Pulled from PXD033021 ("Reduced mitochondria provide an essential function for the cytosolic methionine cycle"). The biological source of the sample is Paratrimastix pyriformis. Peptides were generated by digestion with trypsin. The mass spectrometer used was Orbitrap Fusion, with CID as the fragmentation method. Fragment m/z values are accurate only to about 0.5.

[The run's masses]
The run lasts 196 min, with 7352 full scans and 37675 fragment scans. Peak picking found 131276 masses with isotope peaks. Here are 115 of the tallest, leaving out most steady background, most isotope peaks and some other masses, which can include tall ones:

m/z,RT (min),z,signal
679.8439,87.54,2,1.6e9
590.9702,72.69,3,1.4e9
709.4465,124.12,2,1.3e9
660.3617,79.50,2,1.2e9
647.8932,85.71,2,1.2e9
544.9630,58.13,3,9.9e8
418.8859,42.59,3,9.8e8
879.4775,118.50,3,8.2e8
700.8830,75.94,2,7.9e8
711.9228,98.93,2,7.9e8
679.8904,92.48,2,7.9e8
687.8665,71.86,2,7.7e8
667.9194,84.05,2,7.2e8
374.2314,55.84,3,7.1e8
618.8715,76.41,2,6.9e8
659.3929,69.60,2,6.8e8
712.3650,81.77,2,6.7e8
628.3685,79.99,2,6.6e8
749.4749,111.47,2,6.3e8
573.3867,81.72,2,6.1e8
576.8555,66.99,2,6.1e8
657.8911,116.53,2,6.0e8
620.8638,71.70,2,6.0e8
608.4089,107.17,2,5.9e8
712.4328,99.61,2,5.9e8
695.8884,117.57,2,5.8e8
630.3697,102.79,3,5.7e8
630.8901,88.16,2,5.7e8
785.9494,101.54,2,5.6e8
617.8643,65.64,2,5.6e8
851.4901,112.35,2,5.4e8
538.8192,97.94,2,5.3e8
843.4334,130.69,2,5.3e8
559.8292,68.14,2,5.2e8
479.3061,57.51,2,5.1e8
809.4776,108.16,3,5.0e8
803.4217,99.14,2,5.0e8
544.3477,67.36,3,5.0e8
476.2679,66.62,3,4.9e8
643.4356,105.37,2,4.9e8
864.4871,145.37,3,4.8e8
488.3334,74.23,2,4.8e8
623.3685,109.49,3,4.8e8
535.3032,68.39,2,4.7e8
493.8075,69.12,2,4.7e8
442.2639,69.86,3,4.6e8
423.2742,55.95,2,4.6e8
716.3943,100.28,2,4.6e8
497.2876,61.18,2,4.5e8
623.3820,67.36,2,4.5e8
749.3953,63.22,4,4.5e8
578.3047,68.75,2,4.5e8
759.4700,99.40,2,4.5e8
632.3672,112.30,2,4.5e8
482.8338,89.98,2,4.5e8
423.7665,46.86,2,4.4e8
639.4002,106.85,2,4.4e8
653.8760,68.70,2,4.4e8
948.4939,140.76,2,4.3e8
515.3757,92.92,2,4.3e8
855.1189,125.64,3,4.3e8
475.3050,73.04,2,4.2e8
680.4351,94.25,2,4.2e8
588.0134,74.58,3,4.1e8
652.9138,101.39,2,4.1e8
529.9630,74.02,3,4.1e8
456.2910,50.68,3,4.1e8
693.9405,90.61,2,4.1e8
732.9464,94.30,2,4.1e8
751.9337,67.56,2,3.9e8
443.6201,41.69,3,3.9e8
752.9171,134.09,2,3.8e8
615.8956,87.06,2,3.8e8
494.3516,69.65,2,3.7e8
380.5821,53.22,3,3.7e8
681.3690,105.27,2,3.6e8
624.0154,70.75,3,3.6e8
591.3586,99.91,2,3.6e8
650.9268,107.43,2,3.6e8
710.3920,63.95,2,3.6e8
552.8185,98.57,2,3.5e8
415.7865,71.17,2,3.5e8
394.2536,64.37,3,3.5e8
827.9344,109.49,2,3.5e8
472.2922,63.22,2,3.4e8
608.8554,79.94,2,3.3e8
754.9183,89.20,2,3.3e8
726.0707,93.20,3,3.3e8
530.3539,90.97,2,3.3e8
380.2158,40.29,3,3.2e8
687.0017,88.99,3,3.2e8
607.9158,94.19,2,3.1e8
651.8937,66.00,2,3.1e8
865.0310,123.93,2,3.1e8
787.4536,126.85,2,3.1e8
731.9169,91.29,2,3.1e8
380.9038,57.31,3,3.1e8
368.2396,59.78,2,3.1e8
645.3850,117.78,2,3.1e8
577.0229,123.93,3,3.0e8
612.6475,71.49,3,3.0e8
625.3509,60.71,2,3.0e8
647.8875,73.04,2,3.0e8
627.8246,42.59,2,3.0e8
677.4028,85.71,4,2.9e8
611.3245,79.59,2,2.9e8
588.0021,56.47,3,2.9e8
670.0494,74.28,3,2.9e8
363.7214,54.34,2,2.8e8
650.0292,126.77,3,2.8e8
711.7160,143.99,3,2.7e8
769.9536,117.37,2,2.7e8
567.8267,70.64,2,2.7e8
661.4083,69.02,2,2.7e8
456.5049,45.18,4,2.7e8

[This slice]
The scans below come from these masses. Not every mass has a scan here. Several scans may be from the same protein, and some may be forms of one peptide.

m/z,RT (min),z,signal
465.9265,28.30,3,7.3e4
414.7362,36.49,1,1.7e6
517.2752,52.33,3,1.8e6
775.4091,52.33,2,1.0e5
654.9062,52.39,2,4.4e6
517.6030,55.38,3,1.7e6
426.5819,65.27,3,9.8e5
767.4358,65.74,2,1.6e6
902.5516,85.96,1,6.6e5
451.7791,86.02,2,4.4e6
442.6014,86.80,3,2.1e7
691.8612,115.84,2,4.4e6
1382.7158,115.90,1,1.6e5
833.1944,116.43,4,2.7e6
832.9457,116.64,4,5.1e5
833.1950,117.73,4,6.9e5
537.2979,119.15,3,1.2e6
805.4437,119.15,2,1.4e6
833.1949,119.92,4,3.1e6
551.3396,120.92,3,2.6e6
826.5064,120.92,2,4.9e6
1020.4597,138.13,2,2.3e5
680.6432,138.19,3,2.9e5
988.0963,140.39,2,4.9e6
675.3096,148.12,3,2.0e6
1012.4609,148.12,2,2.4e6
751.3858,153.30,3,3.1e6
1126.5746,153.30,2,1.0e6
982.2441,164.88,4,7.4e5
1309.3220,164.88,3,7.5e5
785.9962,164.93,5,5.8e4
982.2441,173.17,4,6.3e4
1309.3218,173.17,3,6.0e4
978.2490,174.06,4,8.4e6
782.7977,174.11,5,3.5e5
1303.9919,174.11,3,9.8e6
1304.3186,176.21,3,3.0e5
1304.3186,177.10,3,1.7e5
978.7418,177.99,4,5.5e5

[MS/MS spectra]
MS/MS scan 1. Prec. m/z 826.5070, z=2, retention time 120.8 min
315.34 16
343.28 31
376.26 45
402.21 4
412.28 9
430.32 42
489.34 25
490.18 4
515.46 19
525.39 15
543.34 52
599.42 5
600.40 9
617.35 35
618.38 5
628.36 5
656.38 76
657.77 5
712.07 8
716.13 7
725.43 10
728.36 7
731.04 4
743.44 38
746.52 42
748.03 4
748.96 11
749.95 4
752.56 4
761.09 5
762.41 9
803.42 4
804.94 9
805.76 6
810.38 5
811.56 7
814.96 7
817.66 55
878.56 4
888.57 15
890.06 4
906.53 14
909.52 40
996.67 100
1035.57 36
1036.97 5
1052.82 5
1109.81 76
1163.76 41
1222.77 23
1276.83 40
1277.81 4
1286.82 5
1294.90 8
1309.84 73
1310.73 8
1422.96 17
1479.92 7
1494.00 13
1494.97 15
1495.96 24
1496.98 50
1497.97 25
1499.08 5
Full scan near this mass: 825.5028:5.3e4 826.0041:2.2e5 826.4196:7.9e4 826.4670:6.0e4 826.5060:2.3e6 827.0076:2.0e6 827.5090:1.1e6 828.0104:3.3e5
Marked peaks: 315.34 [a1], 343.28 [b1], 376.26 [y1], 402.21 [a2], 412.28 [b2-H2O], 430.32 [b2], 489.34 [y2], 490.18 [y2 isotope], 515.46 [a3], 525.39 [b3-H2O], 543.34 [b3], 599.42 [y3-H2O], 600.40 [y3-NH3], 617.35 [y3], 618.38 [y3 isotope], 628.36 [a4], 656.38 [b4], 725.43 [b5-H2O], 728.36 [y4-H2O], 743.44 [b5], 746.52 [y4], 817.66 [prec-H2O++], 878.56 [a6], 888.57 [b6-H2O], 906.53 [b6], 909.52 [y5], 996.67 [y6], 1035.57 [b7], 1109.81 [y7], 1163.76 [b8], 1222.77 [y8], 1276.83 [b9], 1277.81 [b9 isotope], 1309.84 [y9], 1310.73 [y9 isotope]
Shortlist:
1) [TMT6plex]-ISILSYEQIK[TMT6plex] - confident
Source protein: Pyruvate:ferredoxin oxidoreductase (PAPYR_5359, A0ABQ8UHW7)

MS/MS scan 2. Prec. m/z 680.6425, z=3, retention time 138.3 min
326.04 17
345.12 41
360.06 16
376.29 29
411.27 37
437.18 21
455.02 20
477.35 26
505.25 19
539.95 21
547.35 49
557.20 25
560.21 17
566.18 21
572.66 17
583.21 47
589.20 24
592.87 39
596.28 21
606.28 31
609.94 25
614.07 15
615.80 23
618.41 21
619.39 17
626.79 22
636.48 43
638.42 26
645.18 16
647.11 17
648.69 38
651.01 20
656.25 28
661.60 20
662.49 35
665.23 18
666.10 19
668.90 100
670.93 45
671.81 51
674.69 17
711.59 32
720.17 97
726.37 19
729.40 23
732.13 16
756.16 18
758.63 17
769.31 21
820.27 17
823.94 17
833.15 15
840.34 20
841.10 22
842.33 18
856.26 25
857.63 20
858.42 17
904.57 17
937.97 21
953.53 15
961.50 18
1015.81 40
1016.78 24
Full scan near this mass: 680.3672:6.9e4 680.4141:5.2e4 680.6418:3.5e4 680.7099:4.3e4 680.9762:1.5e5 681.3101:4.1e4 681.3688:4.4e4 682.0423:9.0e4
Marked peaks: 326.04 [y2], 455.02 [y3], 557.20 [b8++], 583.21 [y4], 592.87 [b9++], 606.28 [b4], 636.48 [b10++], 670.93 [b11-H2O++], 729.40 [b12++], 769.31 [y6], 840.34 [b6], 856.26 [y7], 937.97 [b15++], 953.53 [b7]
Shortlist:
1) [TMT6plex]-ATGFSFLC[Carbamidomethyl]ASSVQEC[Carbamidomethyl]M[Oxidation] - fairly confident
Source protein: Pyruvate:ferredoxin oxidoreductase (PAPYR_5359, A0ABQ8UHW7)

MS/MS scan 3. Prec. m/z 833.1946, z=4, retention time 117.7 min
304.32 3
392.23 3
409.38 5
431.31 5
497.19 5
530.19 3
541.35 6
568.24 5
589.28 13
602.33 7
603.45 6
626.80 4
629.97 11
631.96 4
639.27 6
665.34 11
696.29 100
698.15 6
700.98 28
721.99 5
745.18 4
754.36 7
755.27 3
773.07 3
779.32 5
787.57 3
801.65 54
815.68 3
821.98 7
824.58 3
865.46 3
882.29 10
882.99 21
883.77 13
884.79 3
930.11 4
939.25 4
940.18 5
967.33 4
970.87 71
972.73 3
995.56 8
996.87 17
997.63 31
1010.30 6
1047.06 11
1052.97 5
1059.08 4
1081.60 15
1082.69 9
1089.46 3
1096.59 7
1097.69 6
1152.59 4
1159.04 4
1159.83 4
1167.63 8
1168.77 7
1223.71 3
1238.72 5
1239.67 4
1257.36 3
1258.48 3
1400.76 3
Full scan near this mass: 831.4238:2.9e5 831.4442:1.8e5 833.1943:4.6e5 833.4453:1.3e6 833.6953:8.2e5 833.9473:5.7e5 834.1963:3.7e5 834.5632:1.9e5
Marked peaks: 409.38 [b3++], 431.31 [y3], 568.24 [y4], 631.96 [b8++], 639.27 [y5], 696.29 [b9++], 754.36 [y6], 755.27 [y6 isotope], 801.65 [b11++], 882.99 [b12++], 995.56 [y8], 996.87 [b14++], 1047.06 [b15++], 1096.59 [y9], 1167.63 [y10], 1168.77 [y10 isotope], 1238.72 [y11], 1239.67 [y11 isotope], 1257.36 [y23++]
Shortlist:
1) [TMT6plex]-TK[TMT6plex]EPGSFGEPLYLDVAATIQN[Deamidated]AHQQR - fairly confident
Source protein: Pyruvate:ferredoxin oxidoreductase (PAPYR_5359, A0ABQ8UHW7)

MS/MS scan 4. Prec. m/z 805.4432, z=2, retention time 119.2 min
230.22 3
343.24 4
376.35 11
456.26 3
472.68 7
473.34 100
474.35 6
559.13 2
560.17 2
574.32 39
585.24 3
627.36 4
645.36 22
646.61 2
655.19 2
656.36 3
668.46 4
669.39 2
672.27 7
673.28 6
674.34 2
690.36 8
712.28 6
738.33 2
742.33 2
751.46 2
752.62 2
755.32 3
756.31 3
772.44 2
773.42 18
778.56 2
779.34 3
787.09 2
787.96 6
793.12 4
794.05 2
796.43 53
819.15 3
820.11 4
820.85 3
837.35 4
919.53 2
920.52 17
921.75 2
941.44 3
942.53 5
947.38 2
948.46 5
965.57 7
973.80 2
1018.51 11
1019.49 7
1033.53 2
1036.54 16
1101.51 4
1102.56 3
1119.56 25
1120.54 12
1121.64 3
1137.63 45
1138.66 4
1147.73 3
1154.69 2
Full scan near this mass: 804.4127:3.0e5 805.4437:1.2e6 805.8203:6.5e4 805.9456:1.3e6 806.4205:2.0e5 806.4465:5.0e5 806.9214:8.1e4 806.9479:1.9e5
Marked peaks: 376.35 [y1], 456.26 [y2-NH3], 473.34 [y2], 474.35 [y2 isotope], 574.32 [y3], 627.36 [y4-H2O], 645.36 [y4], 672.27 [b6-H2O], 690.36 [b6], 773.42 [y5], 796.43 [prec-H2O++], 837.35 [b7], 920.52 [y6], 947.38 [b8-H2O], 948.46 [b8-NH3], 965.57 [b8], 1018.51 [b9-H2O], 1036.54 [b9], 1119.56 [b10-H2O], 1137.63 [b10], 1138.66 [b10 isotope], 1147.73 [y8]
Shortlist:
1) SVFENLFQATPK[TMT6plex] - confident
Source protein: Pyruvate:ferredoxin oxidoreductase (PAPYR_5359, A0ABQ8UHW7)

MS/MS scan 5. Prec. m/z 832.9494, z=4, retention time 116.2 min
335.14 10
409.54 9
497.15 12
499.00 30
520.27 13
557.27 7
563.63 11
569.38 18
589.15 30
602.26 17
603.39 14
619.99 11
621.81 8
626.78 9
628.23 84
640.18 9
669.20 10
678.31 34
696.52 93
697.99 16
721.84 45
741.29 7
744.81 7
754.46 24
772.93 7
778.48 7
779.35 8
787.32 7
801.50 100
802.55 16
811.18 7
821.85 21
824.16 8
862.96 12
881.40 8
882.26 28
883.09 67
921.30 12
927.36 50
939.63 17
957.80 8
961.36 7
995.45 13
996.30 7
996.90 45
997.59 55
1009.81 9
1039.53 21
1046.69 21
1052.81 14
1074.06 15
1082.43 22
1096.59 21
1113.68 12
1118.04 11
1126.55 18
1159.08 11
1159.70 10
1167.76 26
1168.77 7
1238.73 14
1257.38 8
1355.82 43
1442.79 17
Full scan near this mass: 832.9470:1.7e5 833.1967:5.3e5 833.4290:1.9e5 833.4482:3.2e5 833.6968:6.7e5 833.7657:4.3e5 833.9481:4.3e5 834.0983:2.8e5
Relative to scan 3, this peptide measures about 0.98 Da lighter. The peaks in common include scan 3's b3++, b9++, b11++, b12++, b14++ and b15++.
Marked peaks: 409.54 [b3++], 669.20 [y12++], 696.52 [b9++], 744.81 [b10++], 801.50 [b11++], 881.40 [y7], 883.09 [b12++], 921.30 [y16++], 939.63 [b13++], 996.90 [b14++], 1009.81 [b24+++], 1046.69 [b15++], 1082.43 [b16++], 1118.04 [b17++], 1159.08 [b18-H2O++]
Shortlist:
1) [TMT6plex]-TK[TMT6plex]EPGSFGEPLYLDVAATIQNAHQQR - confident
Source protein: Pyruvate:ferredoxin oxidoreductase (PAPYR_5359, A0ABQ8UHW7)

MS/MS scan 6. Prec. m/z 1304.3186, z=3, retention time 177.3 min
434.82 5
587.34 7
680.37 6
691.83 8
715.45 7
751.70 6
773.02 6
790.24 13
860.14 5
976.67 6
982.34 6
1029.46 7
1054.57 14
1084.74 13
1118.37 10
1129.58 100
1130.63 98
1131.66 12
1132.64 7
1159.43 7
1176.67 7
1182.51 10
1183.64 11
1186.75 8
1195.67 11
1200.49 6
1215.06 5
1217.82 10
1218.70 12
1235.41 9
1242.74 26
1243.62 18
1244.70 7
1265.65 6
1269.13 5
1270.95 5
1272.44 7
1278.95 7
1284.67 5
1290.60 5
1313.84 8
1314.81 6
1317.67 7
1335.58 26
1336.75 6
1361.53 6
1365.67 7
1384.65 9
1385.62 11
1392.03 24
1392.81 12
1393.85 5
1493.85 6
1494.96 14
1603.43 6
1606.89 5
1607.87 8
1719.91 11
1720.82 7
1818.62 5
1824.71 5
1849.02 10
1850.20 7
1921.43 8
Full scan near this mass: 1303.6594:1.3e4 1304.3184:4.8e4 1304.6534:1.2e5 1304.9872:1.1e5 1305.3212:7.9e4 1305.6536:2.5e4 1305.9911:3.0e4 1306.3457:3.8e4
Marked peaks: 587.34 [b4], 715.45 [b5], 790.24 [y6], 1054.57 [b8], 1118.37 [b18++], 1129.58 [y9], 1182.51 [b19++], 1217.82 [b9], 1242.74 [y10], 1243.62 [y10 isotope], 1290.60 [b21-H2O++], 1313.84 [y11], 1314.81 [y11 isotope], 1335.58 [b22++], 1384.65 [y12], 1392.03 [b23++], 1493.85 [b11], 1606.89 [b12], 1719.91 [b13], 1720.82 [b13 isotope], 1849.02 [b14], 1850.20 [b14 isotope]
Shortlist:
1) [TMT6plex]-GTAQQPEIYFQ[Deamidated]LLEASNNEYAALPEIVQEQMR - tentative
2) [TMT6plex]-GTAQQ[Deamidated]PEIYFQLLEASNNEYAALPEIVQEQMR - doubtful
Source protein: Pyruvate:ferredoxin oxidoreductase (PAPYR_5359, A0ABQ8UHW7), if the peptide is right

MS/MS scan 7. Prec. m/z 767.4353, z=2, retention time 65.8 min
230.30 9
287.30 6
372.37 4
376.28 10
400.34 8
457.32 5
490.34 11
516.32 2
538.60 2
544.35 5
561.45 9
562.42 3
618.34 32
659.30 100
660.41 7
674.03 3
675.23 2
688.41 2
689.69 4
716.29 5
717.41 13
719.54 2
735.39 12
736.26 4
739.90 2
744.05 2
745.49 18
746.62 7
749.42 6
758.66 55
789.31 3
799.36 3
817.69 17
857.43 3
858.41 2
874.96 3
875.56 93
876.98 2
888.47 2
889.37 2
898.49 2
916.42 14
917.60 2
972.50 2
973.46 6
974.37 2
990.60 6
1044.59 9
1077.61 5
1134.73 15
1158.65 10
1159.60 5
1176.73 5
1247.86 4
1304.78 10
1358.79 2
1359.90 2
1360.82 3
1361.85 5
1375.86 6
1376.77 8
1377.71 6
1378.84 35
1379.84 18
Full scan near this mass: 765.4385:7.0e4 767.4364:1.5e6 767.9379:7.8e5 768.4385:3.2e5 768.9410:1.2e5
Marked peaks: 287.30 [b1], 372.37 [a2], 376.28 [y1], 400.34 [b2], 457.32 [b3], 490.34 [y2], 561.45 [y3], 562.42 [y3 isotope], 618.34 [y4], 659.30 [b5], 660.41 [b5 isotope], 688.41 [a6], 716.29 [b6], 717.41 [y5], 758.66 [prec-H2O++], 799.36 [b7-H2O], 817.69 [b7], 857.43 [y7-H2O], 858.41 [y7-H2O isotope], 875.56 [y7], 888.47 [a8], 898.49 [b8-H2O], 916.42 [b8], 917.60 [b8 isotope], 972.50 [y8-H2O], 990.60 [y8], 1044.59 [b10], 1077.61 [y9], 1134.73 [y10], 1158.65 [b11], 1159.60 [b11 isotope], 1247.86 [y11]
Shortlist:
1) [TMT6plex]-GLGSDGTVGANK[TMT6plex] - fairly confident
2) [TMT6plex]-GIGSDGTVGANK[TMT6plex] - doubtful
Source protein: Pyruvate:ferredoxin oxidoreductase (PAPYR_5359, A0ABQ8UHW7)

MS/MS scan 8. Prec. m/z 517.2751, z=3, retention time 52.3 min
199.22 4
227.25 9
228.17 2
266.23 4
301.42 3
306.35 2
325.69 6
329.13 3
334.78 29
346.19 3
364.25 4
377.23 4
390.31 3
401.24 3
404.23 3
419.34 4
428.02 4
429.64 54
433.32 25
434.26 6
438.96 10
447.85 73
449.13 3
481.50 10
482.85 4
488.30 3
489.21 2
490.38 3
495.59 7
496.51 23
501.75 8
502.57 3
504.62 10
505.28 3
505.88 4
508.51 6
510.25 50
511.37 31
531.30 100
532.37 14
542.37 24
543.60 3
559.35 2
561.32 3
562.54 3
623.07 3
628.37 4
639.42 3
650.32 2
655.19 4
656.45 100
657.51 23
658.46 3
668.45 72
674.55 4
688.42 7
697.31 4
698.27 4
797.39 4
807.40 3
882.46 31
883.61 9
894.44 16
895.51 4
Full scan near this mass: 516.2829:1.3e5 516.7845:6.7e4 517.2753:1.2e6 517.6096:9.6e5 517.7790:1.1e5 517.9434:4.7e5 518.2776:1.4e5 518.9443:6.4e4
Marked peaks: 334.78 [y5++], 377.23 [b6++], 438.96 [y7-H2O++], 447.85 [y7++], 501.75 [b8-NH3++ or b8-H2O++], 504.62 [y8++], 510.25 [b8++], 531.30 [y4], 532.37 [y4 isotope], 542.37 [b4], 561.32 [y9++], 639.42 [b5-NH3], 650.32 [y5-H2O], 656.45 [b5], 657.51 [b5 isotope], 668.45 [y5], 688.42 [b11++], 797.39 [y6], 882.46 [b7], 883.61 [b7 isotope], 894.44 [y7], 895.51 [y7 isotope]
Shortlist:
1) [TMT6plex]-AGALNPEHPQMR - confident
Source protein: Pyruvate:ferredoxin oxidoreductase (PAPYR_5359, A0ABQ8UHW7)

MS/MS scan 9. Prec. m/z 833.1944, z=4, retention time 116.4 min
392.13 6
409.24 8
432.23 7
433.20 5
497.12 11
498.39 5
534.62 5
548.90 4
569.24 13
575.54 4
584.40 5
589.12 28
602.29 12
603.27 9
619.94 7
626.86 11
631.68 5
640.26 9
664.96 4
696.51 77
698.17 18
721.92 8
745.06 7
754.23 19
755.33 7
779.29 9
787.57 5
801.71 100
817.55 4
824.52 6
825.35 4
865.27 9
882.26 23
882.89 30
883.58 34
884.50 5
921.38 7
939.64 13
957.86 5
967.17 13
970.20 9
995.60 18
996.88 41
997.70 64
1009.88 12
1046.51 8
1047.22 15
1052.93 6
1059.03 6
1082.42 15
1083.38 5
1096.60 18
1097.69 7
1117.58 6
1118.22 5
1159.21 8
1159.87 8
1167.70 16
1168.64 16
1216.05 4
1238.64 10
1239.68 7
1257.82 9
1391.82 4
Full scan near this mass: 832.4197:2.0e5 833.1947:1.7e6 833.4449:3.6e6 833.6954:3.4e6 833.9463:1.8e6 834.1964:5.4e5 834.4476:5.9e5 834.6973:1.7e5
The same precursor as scan 3. A modification may sit on another residue here, which would move the fragments between the two sites. The peaks in common include that scan's b11++, b12++, b14++, y6, y8, y9, y10 and y11.
Marked peaks: 409.24 [b3++], 432.23 [y3], 498.39 [y8++], 548.90 [y9++], 569.24 [y4], 584.40 [y10++], 619.94 [y11++], 640.26 [y5], 696.51 [b9++], 745.06 [b10++], 754.23 [y6], 755.33 [y6 isotope], 801.71 [b11++], 817.55 [b3], 865.27 [y15++ or y7-NH3], 882.26 [y7], 882.89 [b12++], 939.64 [b13++], 967.17 [b23+++], 970.20 [y17++], 995.60 [y8], 996.88 [b14++], 1009.88 [b24+++], 1046.51 [b15++], 1082.42 [b16++], 1096.60 [y9], 1097.69 [y9 isotope], 1117.58 [b17++], 1159.21 [b18-H2O++], 1167.70 [y10], 1238.64 [y11], 1239.68 [y11 isotope], 1391.82 [b9]
Shortlist:
1) [TMT6plex]-TK[TMT6plex]EPGSFGEPLYLDVAATIQNAHQQ[Deamidated]R - tentative
2) [TMT6plex]-TK[TMT6plex]EPGSFGEPLYLDVAATIQNAHQ[Deamidated]QR - tentative
Source protein: Pyruvate:ferredoxin oxidoreductase (PAPYR_5359, A0ABQ8UHW7)

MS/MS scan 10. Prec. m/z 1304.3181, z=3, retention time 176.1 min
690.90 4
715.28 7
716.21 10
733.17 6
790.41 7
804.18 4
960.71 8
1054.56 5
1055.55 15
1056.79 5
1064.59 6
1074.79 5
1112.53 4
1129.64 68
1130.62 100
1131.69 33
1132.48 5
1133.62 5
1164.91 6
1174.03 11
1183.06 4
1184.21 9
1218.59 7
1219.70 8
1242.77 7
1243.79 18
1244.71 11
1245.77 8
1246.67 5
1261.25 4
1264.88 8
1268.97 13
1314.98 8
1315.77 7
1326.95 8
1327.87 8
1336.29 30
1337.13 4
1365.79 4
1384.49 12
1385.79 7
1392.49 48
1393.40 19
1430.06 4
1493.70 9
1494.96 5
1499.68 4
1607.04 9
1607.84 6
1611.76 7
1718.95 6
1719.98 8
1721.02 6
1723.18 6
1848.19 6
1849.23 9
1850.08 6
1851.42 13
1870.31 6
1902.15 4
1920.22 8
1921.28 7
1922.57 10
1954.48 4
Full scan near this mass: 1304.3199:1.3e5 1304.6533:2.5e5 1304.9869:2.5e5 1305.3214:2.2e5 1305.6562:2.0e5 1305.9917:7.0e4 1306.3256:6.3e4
Marked peaks: 716.21 [b5], 790.41 [y6], 1055.55 [b8], 1112.53 [y9-NH3], 1129.64 [y9], 1174.03 [b19-H2O++ or b19-NH3++], 1218.59 [b9], 1242.77 [y10], 1365.79 [b10], 1384.49 [y12], 1493.70 [b11], 1607.04 [b12], 1607.84 [b12 isotope], 1719.98 [b13], 1721.02 [b13 isotope], 1849.23 [b14], 1850.08 [b14 isotope], 1902.15 [b15-H2O], 1920.22 [b15], 1921.28 [b15 isotope]
Shortlist:
1) [TMT6plex]-GTAQQ[Deamidated]PEIYFQLLEASNNEYAALPEIVQEQMR - tentative
2) [TMT6plex]-GTAQ[Deamidated]QPEIYFQLLEASNNEYAALPEIVQEQMR - tentative
Source protein: Pyruvate:ferredoxin oxidoreductase (PAPYR_5359, A0ABQ8UHW7), if the peptide is right

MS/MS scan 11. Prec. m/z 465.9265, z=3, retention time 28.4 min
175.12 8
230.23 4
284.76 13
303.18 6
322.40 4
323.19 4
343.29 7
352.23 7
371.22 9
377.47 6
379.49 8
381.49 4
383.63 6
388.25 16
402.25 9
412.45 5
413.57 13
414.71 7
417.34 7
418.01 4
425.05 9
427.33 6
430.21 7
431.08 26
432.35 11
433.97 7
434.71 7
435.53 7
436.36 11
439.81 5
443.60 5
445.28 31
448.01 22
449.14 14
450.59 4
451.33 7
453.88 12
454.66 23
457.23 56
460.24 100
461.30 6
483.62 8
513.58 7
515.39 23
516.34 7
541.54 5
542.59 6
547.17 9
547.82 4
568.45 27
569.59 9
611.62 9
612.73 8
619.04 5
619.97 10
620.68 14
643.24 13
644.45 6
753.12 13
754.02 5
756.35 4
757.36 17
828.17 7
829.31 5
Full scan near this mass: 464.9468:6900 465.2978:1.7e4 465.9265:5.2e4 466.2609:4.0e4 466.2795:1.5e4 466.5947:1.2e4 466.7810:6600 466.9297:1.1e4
Marked peaks: 175.12 [y1], 284.76 [y4++], 303.18 [y2], 402.25 [b2], 431.08 [y3], 460.24 [prec-H2O+++], 483.62 [b7++], 515.39 [b3], 516.34 [b3 isotope], 547.17 [b8++], 568.45 [y4], 569.59 [y4 isotope], 611.62 [b9++], 643.24 [b4], 753.12 [y6], 754.02 [y6 isotope], 757.36 [b5]
Shortlist:
1) [TMT6plex]-ATIQNAHQQR - confident
Source protein: Pyruvate:ferredoxin oxidoreductase (PAPYR_5359, A0ABQ8UHW7)

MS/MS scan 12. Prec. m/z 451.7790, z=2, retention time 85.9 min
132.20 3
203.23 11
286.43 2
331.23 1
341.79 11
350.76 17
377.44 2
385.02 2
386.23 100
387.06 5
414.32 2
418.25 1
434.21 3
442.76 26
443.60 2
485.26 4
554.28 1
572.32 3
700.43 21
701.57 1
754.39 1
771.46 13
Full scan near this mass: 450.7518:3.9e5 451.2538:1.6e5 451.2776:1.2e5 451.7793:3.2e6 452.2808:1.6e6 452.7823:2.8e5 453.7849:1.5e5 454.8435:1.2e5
Marked peaks: 132.20 [y1], 203.23 [y2], 331.23 [y3], 386.23 [a2], 414.32 [b2], 442.76 [prec-H2O++], 485.26 [b3], 572.32 [b4], 700.43 [b5], 701.57 [b5 isotope], 771.46 [b6]
Shortlist:
1) [TMT6plex]-AIASQAL - confident
Source protein: Pyruvate:ferredoxin oxidoreductase (PAPYR_5359, A0ABQ8UHW7)

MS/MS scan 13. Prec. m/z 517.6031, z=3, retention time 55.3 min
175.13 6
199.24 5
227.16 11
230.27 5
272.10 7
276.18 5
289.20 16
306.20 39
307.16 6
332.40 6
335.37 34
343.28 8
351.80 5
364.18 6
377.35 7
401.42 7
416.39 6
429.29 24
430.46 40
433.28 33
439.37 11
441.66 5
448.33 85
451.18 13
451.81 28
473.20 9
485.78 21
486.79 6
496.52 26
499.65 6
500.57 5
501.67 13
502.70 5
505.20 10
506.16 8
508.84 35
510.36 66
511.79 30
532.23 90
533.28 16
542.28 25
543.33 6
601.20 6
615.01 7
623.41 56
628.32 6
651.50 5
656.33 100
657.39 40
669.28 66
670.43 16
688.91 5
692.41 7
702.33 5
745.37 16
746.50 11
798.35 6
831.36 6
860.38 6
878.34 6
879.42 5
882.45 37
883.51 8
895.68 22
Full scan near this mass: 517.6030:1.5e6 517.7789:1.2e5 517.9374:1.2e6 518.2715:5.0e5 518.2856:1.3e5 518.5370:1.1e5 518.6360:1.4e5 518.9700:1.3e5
Relative to scan 8, the neutral mass is about 0.98 Da heavier. The peaks in common include scan 8's b4, b5, b6++, b7, b8++, b11++ and y7++.
Marked peaks: 175.13 [y1], 289.20 [y2-NH3], 306.20 [y2], 335.37 [y5++], 377.35 [b6++], 429.29 [b3], 439.37 [y7-H2O++], 448.33 [y7++], 505.20 [y8++], 510.36 [b8++], 511.79 [prec-H2O+++], 532.23 [y4], 533.28 [y4 isotope], 542.28 [b4], 543.33 [b4 isotope], 623.41 [b10++], 628.32 [a5], 656.33 [b5], 657.39 [b5 isotope], 669.28 [y5], 670.43 [y5 isotope], 688.91 [b11++], 798.35 [y6], 878.34 [y7-NH3], 882.45 [b7], 883.51 [b7 isotope]
Shortlist:
1) [TMT6plex]-AGALNPEHPQ[Deamidated]MR - confident
Source protein: Pyruvate:ferredoxin oxidoreductase (PAPYR_5359, A0ABQ8UHW7)

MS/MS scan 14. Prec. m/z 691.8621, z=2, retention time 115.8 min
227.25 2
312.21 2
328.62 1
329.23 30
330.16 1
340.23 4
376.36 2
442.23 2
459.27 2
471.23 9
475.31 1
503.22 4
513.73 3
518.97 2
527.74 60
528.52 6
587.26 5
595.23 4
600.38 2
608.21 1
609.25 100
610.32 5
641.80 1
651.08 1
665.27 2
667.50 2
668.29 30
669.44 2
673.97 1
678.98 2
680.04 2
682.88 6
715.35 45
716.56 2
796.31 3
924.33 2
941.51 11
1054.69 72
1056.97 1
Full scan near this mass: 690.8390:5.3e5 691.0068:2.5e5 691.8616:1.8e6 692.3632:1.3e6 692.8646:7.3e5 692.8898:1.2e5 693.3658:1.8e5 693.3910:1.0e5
Marked peaks: 312.21 [y2-NH3], 329.23 [y2], 442.23 [y3], 459.27 [b3], 587.26 [b4], 668.29 [y5], 669.44 [y5 isotope], 682.88 [prec-H2O++], 715.35 [b5], 796.31 [y6], 941.51 [b7], 1054.69 [b8]
Shortlist:
1) [TMT6plex]-GTAQQPEIYF - confident
Source protein: Pyruvate:ferredoxin oxidoreductase (PAPYR_5359, A0ABQ8UHW7)

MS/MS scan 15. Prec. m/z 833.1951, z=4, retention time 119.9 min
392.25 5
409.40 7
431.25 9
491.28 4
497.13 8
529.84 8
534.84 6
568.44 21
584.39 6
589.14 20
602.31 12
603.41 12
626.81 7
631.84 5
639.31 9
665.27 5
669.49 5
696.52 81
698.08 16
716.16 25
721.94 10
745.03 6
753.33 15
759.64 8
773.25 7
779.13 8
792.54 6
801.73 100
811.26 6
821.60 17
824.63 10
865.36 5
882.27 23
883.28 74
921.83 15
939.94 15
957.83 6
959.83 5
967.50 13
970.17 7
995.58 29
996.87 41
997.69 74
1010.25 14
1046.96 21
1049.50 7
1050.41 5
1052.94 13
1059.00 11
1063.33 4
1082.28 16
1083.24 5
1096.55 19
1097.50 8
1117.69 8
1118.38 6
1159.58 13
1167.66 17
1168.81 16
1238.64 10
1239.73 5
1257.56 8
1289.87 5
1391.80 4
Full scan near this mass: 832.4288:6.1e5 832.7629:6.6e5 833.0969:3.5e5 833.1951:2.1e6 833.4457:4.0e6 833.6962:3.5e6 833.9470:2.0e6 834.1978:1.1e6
Same precursor as scan 3, but 2 min later. A modification may sit on another residue here, which would move the fragments between the two sites. Shared peaks include scan 3's y3, y4, y5, y8, y9, y10, y11 and y23++.
Marked peaks: 409.40 [b3++], 431.25 [y3], 529.84 [b6++], 568.44 [y4], 584.39 [y10++], 631.84 [b8++], 639.31 [y5], 669.49 [y12++], 696.52 [b9++], 745.03 [b10++], 753.33 [y6], 801.73 [b11++], 882.27 [y7], 883.28 [b12++], 921.83 [y16++], 939.94 [b13++], 967.50 [b23+++], 970.17 [y17++], 995.58 [y8], 996.87 [b14++], 1010.25 [b24+++], 1052.94 [b25+++], 1063.33 [y19++], 1082.28 [b16++], 1096.55 [y9], 1097.50 [y9 isotope], 1117.69 [b17++], 1167.66 [y10], 1168.81 [y10 isotope], 1238.64 [y11], 1239.73 [y11 isotope], 1257.56 [y23++], 1391.80 [b9]
Shortlist:
1) [TMT6plex]-TK[TMT6plex]EPGSFGEPLYLDVAATIQ[Deamidated]NAHQQR - fairly confident
2) [TMT6plex]-TK[TMT6plex]EPGSFGEPLYLDVAATIQN[Deamidated]AHQQR - doubtful
Source protein: Pyruvate:ferredoxin oxidoreductase (PAPYR_5359, A0ABQ8UHW7)

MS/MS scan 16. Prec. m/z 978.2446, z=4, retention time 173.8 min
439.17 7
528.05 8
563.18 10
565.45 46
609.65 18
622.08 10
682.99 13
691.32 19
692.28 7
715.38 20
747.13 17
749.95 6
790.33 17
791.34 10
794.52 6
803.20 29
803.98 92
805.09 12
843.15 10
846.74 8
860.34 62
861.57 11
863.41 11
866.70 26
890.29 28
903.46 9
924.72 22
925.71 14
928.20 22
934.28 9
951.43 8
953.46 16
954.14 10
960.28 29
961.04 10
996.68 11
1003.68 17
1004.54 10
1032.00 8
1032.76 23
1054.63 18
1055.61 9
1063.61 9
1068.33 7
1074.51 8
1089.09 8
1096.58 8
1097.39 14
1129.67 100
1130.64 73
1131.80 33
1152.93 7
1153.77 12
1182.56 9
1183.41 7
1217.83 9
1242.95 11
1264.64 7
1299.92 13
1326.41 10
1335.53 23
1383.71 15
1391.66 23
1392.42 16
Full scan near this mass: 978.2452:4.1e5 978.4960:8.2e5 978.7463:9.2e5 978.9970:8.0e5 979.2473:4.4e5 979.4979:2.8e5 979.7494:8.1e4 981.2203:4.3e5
Marked peaks: 563.18 [y4], 565.45 [y9++], 622.08 [y10++], 691.32 [y5], 692.28 [y5 isotope], 715.38 [b5], 790.33 [y6], 791.34 [y6 isotope], 794.52 [b6-H2O], 860.34 [b13++], 903.46 [y7], 953.46 [y16++], 996.68 [y17++], 1003.68 [b16++], 1032.00 [y18++], 1054.63 [b8], 1055.61 [b8 isotope], 1096.58 [y19++], 1129.67 [y9], 1130.64 [y9 isotope], 1152.93 [y20++], 1217.83 [b9], 1264.64 [y22-H2O++]
Shortlist:
1) [TMT6plex]-GTAQQPEIYFQLLEASNNEYAALPEIVQEQMR - fairly confident
Source protein: Pyruvate:ferredoxin oxidoreductase (PAPYR_5359, A0ABQ8UHW7)

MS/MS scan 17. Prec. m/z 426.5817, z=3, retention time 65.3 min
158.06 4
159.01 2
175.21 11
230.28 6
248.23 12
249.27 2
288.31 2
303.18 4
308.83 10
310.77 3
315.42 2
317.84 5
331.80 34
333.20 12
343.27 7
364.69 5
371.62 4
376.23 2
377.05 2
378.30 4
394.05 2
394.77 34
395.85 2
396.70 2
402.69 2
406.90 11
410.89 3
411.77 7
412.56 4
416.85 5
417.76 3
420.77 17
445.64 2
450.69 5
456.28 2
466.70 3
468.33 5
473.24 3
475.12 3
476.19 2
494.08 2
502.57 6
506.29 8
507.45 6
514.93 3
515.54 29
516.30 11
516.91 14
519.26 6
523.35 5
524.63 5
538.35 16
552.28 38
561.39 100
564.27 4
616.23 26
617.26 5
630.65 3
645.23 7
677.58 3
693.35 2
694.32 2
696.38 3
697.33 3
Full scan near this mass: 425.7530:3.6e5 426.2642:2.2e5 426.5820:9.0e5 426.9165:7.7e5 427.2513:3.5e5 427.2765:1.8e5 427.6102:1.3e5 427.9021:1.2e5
Marked peaks: 175.21 [y1], 308.83 [y5++], 331.80 [b3++], 333.20 [y3], 343.27 [b1], 420.77 [prec-H2O+++], 468.33 [y7++], 473.24 [b5++], 506.29 [b2], 516.91 [b6++], 519.26 [y4], 552.28 [b7++], 616.23 [y5], 617.26 [y5 isotope]
Shortlist:
1) [TMT6plex]-LYRPWSAR - confident
Source protein: Pyruvate:ferredoxin oxidoreductase (PAPYR_5359, A0ABQ8UHW7)

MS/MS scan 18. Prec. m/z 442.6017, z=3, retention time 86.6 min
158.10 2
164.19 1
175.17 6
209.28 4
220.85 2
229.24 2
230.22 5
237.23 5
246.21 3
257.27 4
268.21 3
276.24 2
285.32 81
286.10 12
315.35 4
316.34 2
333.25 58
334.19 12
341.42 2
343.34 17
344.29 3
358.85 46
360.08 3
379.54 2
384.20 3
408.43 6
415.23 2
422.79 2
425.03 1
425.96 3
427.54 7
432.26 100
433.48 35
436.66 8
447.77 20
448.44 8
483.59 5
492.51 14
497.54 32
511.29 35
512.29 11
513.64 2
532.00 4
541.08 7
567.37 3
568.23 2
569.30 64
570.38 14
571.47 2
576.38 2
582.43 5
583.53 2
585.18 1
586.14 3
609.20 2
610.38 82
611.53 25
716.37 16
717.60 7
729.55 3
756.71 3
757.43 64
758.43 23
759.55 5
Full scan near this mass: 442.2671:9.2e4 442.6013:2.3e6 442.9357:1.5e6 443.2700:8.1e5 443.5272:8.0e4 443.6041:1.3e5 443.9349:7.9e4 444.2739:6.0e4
Marked peaks: 175.17 [y1], 246.21 [y2], 285.32 [y5++], 333.25 [y3], 343.34 [b1], 358.85 [y6++], 408.43 [y7++], 432.26 [y4], 447.77 [b6++], 492.51 [y9++], 497.54 [b7++], 511.29 [b3], 512.29 [b3 isotope], 567.37 [b9-H2O++], 569.30 [y5], 570.38 [y5 isotope], 582.43 [a4], 610.38 [b4], 611.53 [b4 isotope], 716.37 [y6], 757.43 [b5], 758.43 [b5 isotope]
Shortlist:
1) [TMT6plex]-IPAVFHVSAR - confident
Source protein: Pyruvate:ferredoxin oxidoreductase (PAPYR_5359, A0ABQ8UHW7)

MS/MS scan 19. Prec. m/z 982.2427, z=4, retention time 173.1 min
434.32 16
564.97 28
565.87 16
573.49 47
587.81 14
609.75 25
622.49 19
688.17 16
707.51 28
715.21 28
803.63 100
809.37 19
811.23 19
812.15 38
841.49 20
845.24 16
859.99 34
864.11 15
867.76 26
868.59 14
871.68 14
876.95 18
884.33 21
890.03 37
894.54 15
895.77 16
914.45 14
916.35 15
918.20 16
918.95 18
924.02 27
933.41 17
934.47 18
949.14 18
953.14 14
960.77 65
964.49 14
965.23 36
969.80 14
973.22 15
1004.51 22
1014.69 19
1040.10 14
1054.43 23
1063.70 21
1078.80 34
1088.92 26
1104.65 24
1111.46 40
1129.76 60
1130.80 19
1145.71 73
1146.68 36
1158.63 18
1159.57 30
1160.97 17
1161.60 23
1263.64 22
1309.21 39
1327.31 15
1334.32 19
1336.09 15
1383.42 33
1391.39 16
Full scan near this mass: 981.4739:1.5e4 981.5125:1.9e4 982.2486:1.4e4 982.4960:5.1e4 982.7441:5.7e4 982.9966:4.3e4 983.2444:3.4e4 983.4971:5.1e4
Compared with scan 16, the neutral mass is about 15.99 Da heavier. The peaks in common include scan 16's b5, b8 and b13++. Moved by the same mass, divided by the ion's charge: scan 16's y9 to 1145.71, y9++ to 573.49, y17++ to 1004.51, y18++ to 1040.10, y19++ to 1104.65.
Marked peaks: 573.49 [y9++], 715.21 [b5], 812.15 [b6], 859.99 [b13++], 960.77 [y16++], 1004.51 [y17++], 1040.10 [y18++], 1054.43 [b8], 1104.65 [y19++], 1145.71 [y9], 1146.68 [y9 isotope], 1160.97 [y20++], 1263.64 [b20++], 1391.39 [b23++]
Shortlist:
1) [TMT6plex]-GTAQQPEIYFQLLEASNNEYAALPEIVQEQM[Oxidation]R - fairly confident
Source protein: Pyruvate:ferredoxin oxidoreductase (PAPYR_5359, A0ABQ8UHW7)

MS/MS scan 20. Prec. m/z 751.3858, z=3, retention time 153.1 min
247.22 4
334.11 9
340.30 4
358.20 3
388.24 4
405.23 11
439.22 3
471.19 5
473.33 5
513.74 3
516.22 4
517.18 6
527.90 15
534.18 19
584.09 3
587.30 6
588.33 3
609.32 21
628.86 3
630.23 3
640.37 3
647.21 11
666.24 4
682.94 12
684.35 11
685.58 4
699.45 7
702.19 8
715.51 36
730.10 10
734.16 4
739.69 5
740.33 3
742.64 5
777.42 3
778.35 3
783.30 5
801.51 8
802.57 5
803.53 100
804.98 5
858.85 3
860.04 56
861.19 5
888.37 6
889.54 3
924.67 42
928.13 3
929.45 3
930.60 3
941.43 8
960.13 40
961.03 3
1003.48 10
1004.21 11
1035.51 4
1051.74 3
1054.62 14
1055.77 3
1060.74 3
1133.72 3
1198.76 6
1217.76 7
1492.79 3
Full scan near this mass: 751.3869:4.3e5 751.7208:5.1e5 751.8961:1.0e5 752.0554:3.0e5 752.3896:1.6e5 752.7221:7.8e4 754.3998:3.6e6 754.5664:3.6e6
Compared with scan 14, the neutral mass is about 869.43 Da heavier. Shared peaks include that scan's b4, b5, b7 and b8.
Marked peaks: 247.22 [y2], 334.11 [y3], 388.24 [b2], 405.23 [y4], 516.22 [y5-H2O], 517.18 [y5-NH3], 527.90 [b8++], 534.18 [y5], 587.30 [b4], 588.33 [b4 isotope], 609.32 [b9++], 630.23 [y6-NH3], 647.21 [y6], 682.94 [b10++], 715.51 [b5], 803.53 [b12++], 860.04 [b13++], 888.37 [y8], 889.54 [y8 isotope], 924.67 [b14++], 941.43 [b7], 960.13 [b15++], 1003.48 [b16++], 1035.51 [y9], 1054.62 [b8], 1055.77 [b8 isotope], 1060.74 [b17++], 1217.76 [b9], 1492.79 [b11]
Shortlist:
1) [TMT6plex]-GTAQQPEIYFQLLEASNN - confident
Source protein: Pyruvate:ferredoxin oxidoreductase (PAPYR_5359, A0ABQ8UHW7)

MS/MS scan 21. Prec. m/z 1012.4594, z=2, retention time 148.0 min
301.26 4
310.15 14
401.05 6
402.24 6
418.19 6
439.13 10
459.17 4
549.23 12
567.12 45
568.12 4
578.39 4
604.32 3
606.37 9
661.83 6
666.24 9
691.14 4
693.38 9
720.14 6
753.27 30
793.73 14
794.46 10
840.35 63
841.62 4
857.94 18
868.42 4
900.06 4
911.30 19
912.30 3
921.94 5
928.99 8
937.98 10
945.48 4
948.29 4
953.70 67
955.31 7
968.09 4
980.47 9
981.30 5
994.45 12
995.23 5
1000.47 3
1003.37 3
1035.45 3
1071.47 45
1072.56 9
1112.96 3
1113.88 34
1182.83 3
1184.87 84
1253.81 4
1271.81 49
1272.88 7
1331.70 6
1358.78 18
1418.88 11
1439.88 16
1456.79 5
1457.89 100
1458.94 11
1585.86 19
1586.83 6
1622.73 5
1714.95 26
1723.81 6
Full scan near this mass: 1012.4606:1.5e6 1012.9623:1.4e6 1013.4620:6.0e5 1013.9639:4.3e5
Against scan 2, the neutral mass is about 16.00 Da lighter. The peaks in common include scan 2's b4 and b7. Moved by the same mass: scan 2's y2 to 310.15, y3 to 439.13, y4 to 567.12, y6 to 753.27, y7 to 840.35.
Marked peaks: 301.26 [b1], 310.15 [y2], 439.13 [y3], 459.17 [b3], 549.23 [y4-H2O], 567.12 [y4], 568.12 [y4 isotope], 578.39 [a4], 606.37 [b4], 666.24 [y5], 693.38 [b5], 753.27 [y6], 840.35 [y7], 911.30 [y8], 912.30 [y8 isotope], 953.70 [b7], 1071.47 [y9], 1072.56 [y9 isotope], 1113.88 [b8], 1184.87 [b9 or y10], 1253.81 [b10-H2O], 1271.81 [b10], 1272.88 [b10 isotope], 1331.70 [y11], 1358.78 [b11], 1418.88 [y12], 1439.88 [b12-H2O], 1457.89 [b12], 1458.94 [b12 isotope], 1585.86 [b13], 1586.83 [b13 isotope], 1622.73 [y14], 1714.95 [b14], 1723.81 [y15]
Shortlist:
1) [TMT6plex]-ATGFSFLC[Carbamidomethyl]ASSVQEC[Carbamidomethyl]M - confident
Source protein: Pyruvate:ferredoxin oxidoreductase (PAPYR_5359, A0ABQ8UHW7)

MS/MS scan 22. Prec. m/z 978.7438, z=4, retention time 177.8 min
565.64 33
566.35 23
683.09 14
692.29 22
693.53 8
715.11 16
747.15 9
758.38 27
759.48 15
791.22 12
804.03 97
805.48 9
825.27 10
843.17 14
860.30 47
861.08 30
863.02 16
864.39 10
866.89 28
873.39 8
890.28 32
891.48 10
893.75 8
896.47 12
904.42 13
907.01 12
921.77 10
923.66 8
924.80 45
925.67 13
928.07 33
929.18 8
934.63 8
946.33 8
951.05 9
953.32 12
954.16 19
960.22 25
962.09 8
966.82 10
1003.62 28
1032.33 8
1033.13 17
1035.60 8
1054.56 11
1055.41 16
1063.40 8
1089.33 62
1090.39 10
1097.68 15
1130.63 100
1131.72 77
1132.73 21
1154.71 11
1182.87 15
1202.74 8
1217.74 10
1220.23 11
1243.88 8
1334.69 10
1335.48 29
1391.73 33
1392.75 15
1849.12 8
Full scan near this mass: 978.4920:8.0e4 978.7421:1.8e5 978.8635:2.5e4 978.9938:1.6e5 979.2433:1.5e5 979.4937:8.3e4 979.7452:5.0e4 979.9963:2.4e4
Marked peaks: 565.64 [y9++], 692.29 [y5], 715.11 [b5], 791.22 [y6], 896.47 [y15++], 904.42 [y7], 953.32 [y16++], 1003.62 [b16++], 1032.33 [y18++], 1054.56 [b8], 1130.63 [y9], 1131.72 [y9 isotope], 1334.69 [b22++]
Shortlist:
1) [TMT6plex]-GTAQQPEIYFQLLEASNNEYAALPEIVQEQ[Deamidated]MR at M+1 - tentative
2) [TMT6plex]-GTAQQPEIYFQLLEASNNEYAALPEIVQ[Deamidated]EQMR at M+1 - doubtful
Source protein: Pyruvate:ferredoxin oxidoreductase (PAPYR_5359, A0ABQ8UHW7), if the peptide is right

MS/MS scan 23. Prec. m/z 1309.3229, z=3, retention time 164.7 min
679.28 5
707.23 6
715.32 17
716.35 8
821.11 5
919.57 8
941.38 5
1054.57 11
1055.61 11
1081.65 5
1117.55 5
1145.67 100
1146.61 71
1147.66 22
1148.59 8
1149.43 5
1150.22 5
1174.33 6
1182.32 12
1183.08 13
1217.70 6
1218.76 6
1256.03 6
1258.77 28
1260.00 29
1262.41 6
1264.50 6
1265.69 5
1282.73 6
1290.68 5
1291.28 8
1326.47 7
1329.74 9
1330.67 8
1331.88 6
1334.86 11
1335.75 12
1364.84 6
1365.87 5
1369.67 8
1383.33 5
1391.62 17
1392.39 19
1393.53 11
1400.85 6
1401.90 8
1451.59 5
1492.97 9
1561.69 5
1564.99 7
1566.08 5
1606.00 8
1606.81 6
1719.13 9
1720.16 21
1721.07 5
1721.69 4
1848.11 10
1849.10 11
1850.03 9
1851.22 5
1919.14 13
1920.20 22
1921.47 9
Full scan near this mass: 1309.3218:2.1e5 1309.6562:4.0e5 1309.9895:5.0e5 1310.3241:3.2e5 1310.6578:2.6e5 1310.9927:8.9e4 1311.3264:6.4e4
The same neutral mass as scan 19, at another charge, but 8 min earlier. Shared peaks include that scan's b5, b8, b23++ and y9.
Marked peaks: 707.23 [y5], 715.32 [b5], 716.35 [b5 isotope], 919.57 [y7], 1054.57 [b8], 1145.67 [y9], 1146.61 [y9 isotope], 1182.32 [b19++], 1258.77 [y10], 1329.74 [y11], 1330.67 [y11 isotope], 1334.86 [b22++], 1364.84 [b10], 1365.87 [b10 isotope], 1391.62 [b23++], 1400.85 [y12], 1492.97 [b11], 1606.00 [b12], 1606.81 [b12 isotope], 1719.13 [b13], 1848.11 [b14], 1849.10 [b14 isotope], 1919.14 [b15]
Shortlist:
1) [TMT6plex]-GTAQQPEIYFQLLEASNNEYAALPEIVQEQM[Oxidation]R - confident
Source protein: Pyruvate:ferredoxin oxidoreductase (PAPYR_5359, A0ABQ8UHW7)

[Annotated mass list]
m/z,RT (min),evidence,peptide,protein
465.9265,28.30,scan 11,[TMT6plex]-ATIQNAHQQR,Pyruvate:ferredoxin oxidoreductase (A0ABQ8UHW7)
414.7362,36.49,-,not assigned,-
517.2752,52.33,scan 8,[TMT6plex]-AGALNPEHPQMR,Pyruvate:ferredoxin oxidoreductase (A0ABQ8UHW7)
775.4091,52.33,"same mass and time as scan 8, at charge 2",[TMT6plex]-AGALNPEHPQMR,Pyruvate:ferredoxin oxidoreductase (A0ABQ8UHW7)
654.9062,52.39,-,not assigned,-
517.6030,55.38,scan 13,[TMT6plex]-AGALNPEHPQ[Deamidated]MR,Pyruvate:ferredoxin oxidoreductase (A0ABQ8UHW7)
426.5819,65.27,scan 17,[TMT6plex]-LYRPWSAR,Pyruvate:ferredoxin oxidoreductase (A0ABQ8UHW7)
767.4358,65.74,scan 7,[TMT6plex]-GLGSDGTVGANK[TMT6plex],Pyruvate:ferredoxin oxidoreductase (A0ABQ8UHW7)
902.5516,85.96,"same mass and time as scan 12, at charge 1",[TMT6plex]-AIASQAL,Pyruvate:ferredoxin oxidoreductase (A0ABQ8UHW7)
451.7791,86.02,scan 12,[TMT6plex]-AIASQAL,Pyruvate:ferredoxin oxidoreductase (A0ABQ8UHW7)
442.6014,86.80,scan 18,[TMT6plex]-IPAVFHVSAR,Pyruvate:ferredoxin oxidoreductase (A0ABQ8UHW7)
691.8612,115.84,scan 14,[TMT6plex]-GTAQQPEIYF,Pyruvate:ferredoxin oxidoreductase (A0ABQ8UHW7)
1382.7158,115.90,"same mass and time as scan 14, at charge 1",[TMT6plex]-GTAQQPEIYF,Pyruvate:ferredoxin oxidoreductase (A0ABQ8UHW7)
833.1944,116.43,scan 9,[TMT6plex]-TK[TMT6plex]EPGSFGEPLYLDVAATIQNAHQQ[Deamidated]R (site uncertain),Pyruvate:ferredoxin oxidoreductase (A0ABQ8UHW7)
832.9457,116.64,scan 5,[TMT6plex]-TK[TMT6plex]EPGSFGEPLYLDVAATIQNAHQQR,Pyruvate:ferredoxin oxidoreductase (A0ABQ8UHW7)
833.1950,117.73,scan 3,[TMT6plex]-TK[TMT6plex]EPGSFGEPLYLDVAATIQN[Deamidated]AHQQR,Pyruvate:ferredoxin oxidoreductase (A0ABQ8UHW7)
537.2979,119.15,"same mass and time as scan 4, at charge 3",SVFENLFQATPK[TMT6plex],Pyruvate:ferredoxin oxidoreductase (A0ABQ8UHW7)
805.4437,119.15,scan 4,SVFENLFQATPK[TMT6plex],Pyruvate:ferredoxin oxidoreductase (A0ABQ8UHW7)
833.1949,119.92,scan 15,[TMT6plex]-TK[TMT6plex]EPGSFGEPLYLDVAATIQ[Deamidated]NAHQQR (site uncertain),Pyruvate:ferredoxin oxidoreductase (A0ABQ8UHW7)
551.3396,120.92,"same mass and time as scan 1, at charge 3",[TMT6plex]-ISILSYEQIK[TMT6plex],Pyruvate:ferredoxin oxidoreductase (A0ABQ8UHW7)
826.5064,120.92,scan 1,[TMT6plex]-ISILSYEQIK[TMT6plex],Pyruvate:ferredoxin oxidoreductase (A0ABQ8UHW7)
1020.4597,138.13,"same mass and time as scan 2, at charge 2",[TMT6plex]-ATGFSFLC[Carbamidomethyl]ASSVQEC[Carbamidomethyl]M[Oxidation],Pyruvate:ferredoxin oxidoreductase (A0ABQ8UHW7)
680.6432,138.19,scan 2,[TMT6plex]-ATGFSFLC[Carbamidomethyl]ASSVQEC[Carbamidomethyl]M[Oxidation],Pyruvate:ferredoxin oxidoreductase (A0ABQ8UHW7)
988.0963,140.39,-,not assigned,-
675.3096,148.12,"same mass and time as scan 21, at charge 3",[TMT6plex]-ATGFSFLC[Carbamidomethyl]ASSVQEC[Carbamidomethyl]M,Pyruvate:ferredoxin oxidoreductase (A0ABQ8UHW7)
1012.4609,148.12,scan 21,[TMT6plex]-ATGFSFLC[Carbamidomethyl]ASSVQEC[Carbamidomethyl]M,Pyruvate:ferredoxin oxidoreductase (A0ABQ8UHW7)
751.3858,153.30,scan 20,[TMT6plex]-GTAQQPEIYFQLLEASNN,Pyruvate:ferredoxin oxidoreductase (A0ABQ8UHW7)
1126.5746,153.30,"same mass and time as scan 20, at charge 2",[TMT6plex]-GTAQQPEIYFQLLEASNN,Pyruvate:ferredoxin oxidoreductase (A0ABQ8UHW7)
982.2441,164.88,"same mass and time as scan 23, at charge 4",[TMT6plex]-GTAQQPEIYFQLLEASNNEYAALPEIVQEQM[Oxidation]R,Pyruvate:ferredoxin oxidoreductase (A0ABQ8UHW7)
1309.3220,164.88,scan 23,[TMT6plex]-GTAQQPEIYFQLLEASNNEYAALPEIVQEQM[Oxidation]R,Pyruvate:ferredoxin oxidoreductase (A0ABQ8UHW7)
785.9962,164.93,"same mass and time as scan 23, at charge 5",[TMT6plex]-GTAQQPEIYFQLLEASNNEYAALPEIVQEQM[Oxidation]R,Pyruvate:ferredoxin oxidoreductase (A0ABQ8UHW7)
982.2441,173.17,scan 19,[TMT6plex]-GTAQQPEIYFQLLEASNNEYAALPEIVQEQM[Oxidation]R,Pyruvate:ferredoxin oxidoreductase (A0ABQ8UHW7)
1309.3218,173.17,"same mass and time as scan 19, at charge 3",[TMT6plex]-GTAQQPEIYFQLLEASNNEYAALPEIVQEQM[Oxidation]R,Pyruvate:ferredoxin oxidoreductase (A0ABQ8UHW7)
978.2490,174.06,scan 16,[TMT6plex]-GTAQQPEIYFQLLEASNNEYAALPEIVQEQMR,Pyruvate:ferredoxin oxidoreductase (A0ABQ8UHW7)
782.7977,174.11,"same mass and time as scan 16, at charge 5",[TMT6plex]-GTAQQPEIYFQLLEASNNEYAALPEIVQEQMR,Pyruvate:ferredoxin oxidoreductase (A0ABQ8UHW7)
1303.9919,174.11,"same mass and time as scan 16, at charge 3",[TMT6plex]-GTAQQPEIYFQLLEASNNEYAALPEIVQEQMR,Pyruvate:ferredoxin oxidoreductase (A0ABQ8UHW7)
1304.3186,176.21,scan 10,[TMT6plex]-GTAQQ[Deamidated]PEIYFQLLEASNNEYAALPEIVQEQMR (only a guess),"Pyruvate:ferredoxin oxidoreductase (A0ABQ8UHW7), if the peptide is right"
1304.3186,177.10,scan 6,[TMT6plex]-GTAQQPEIYFQ[Deamidated]LLEASNNEYAALPEIVQEQMR (uncertain),"Pyruvate:ferredoxin oxidoreductase (A0ABQ8UHW7), if the peptide is right"
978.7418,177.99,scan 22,[TMT6plex]-GTAQQPEIYFQLLEASNNEYAALPEIVQEQ[Deamidated]MR at M+1 (only a guess),"Pyruvate:ferredoxin oxidoreductase (A0ABQ8UHW7), if the peptide is right"

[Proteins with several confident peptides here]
- Scans 1, 2, 3, 4, 5, 7, 8, 9, 11, 12, 13, 14, 15, 16, 17, 18, 19, 20, 21 and 23: 13 peptides of Pyruvate:ferredoxin oxidoreductase (PAPYR_5359, A0ABQ8UHW7). These scans cover residues 104-120, 134-149, 182-191, 204-247, 303-310, 329-354, 375-386 and 422-433 of its 1200 residues. Scans 6, 10 and 22 may belong here too.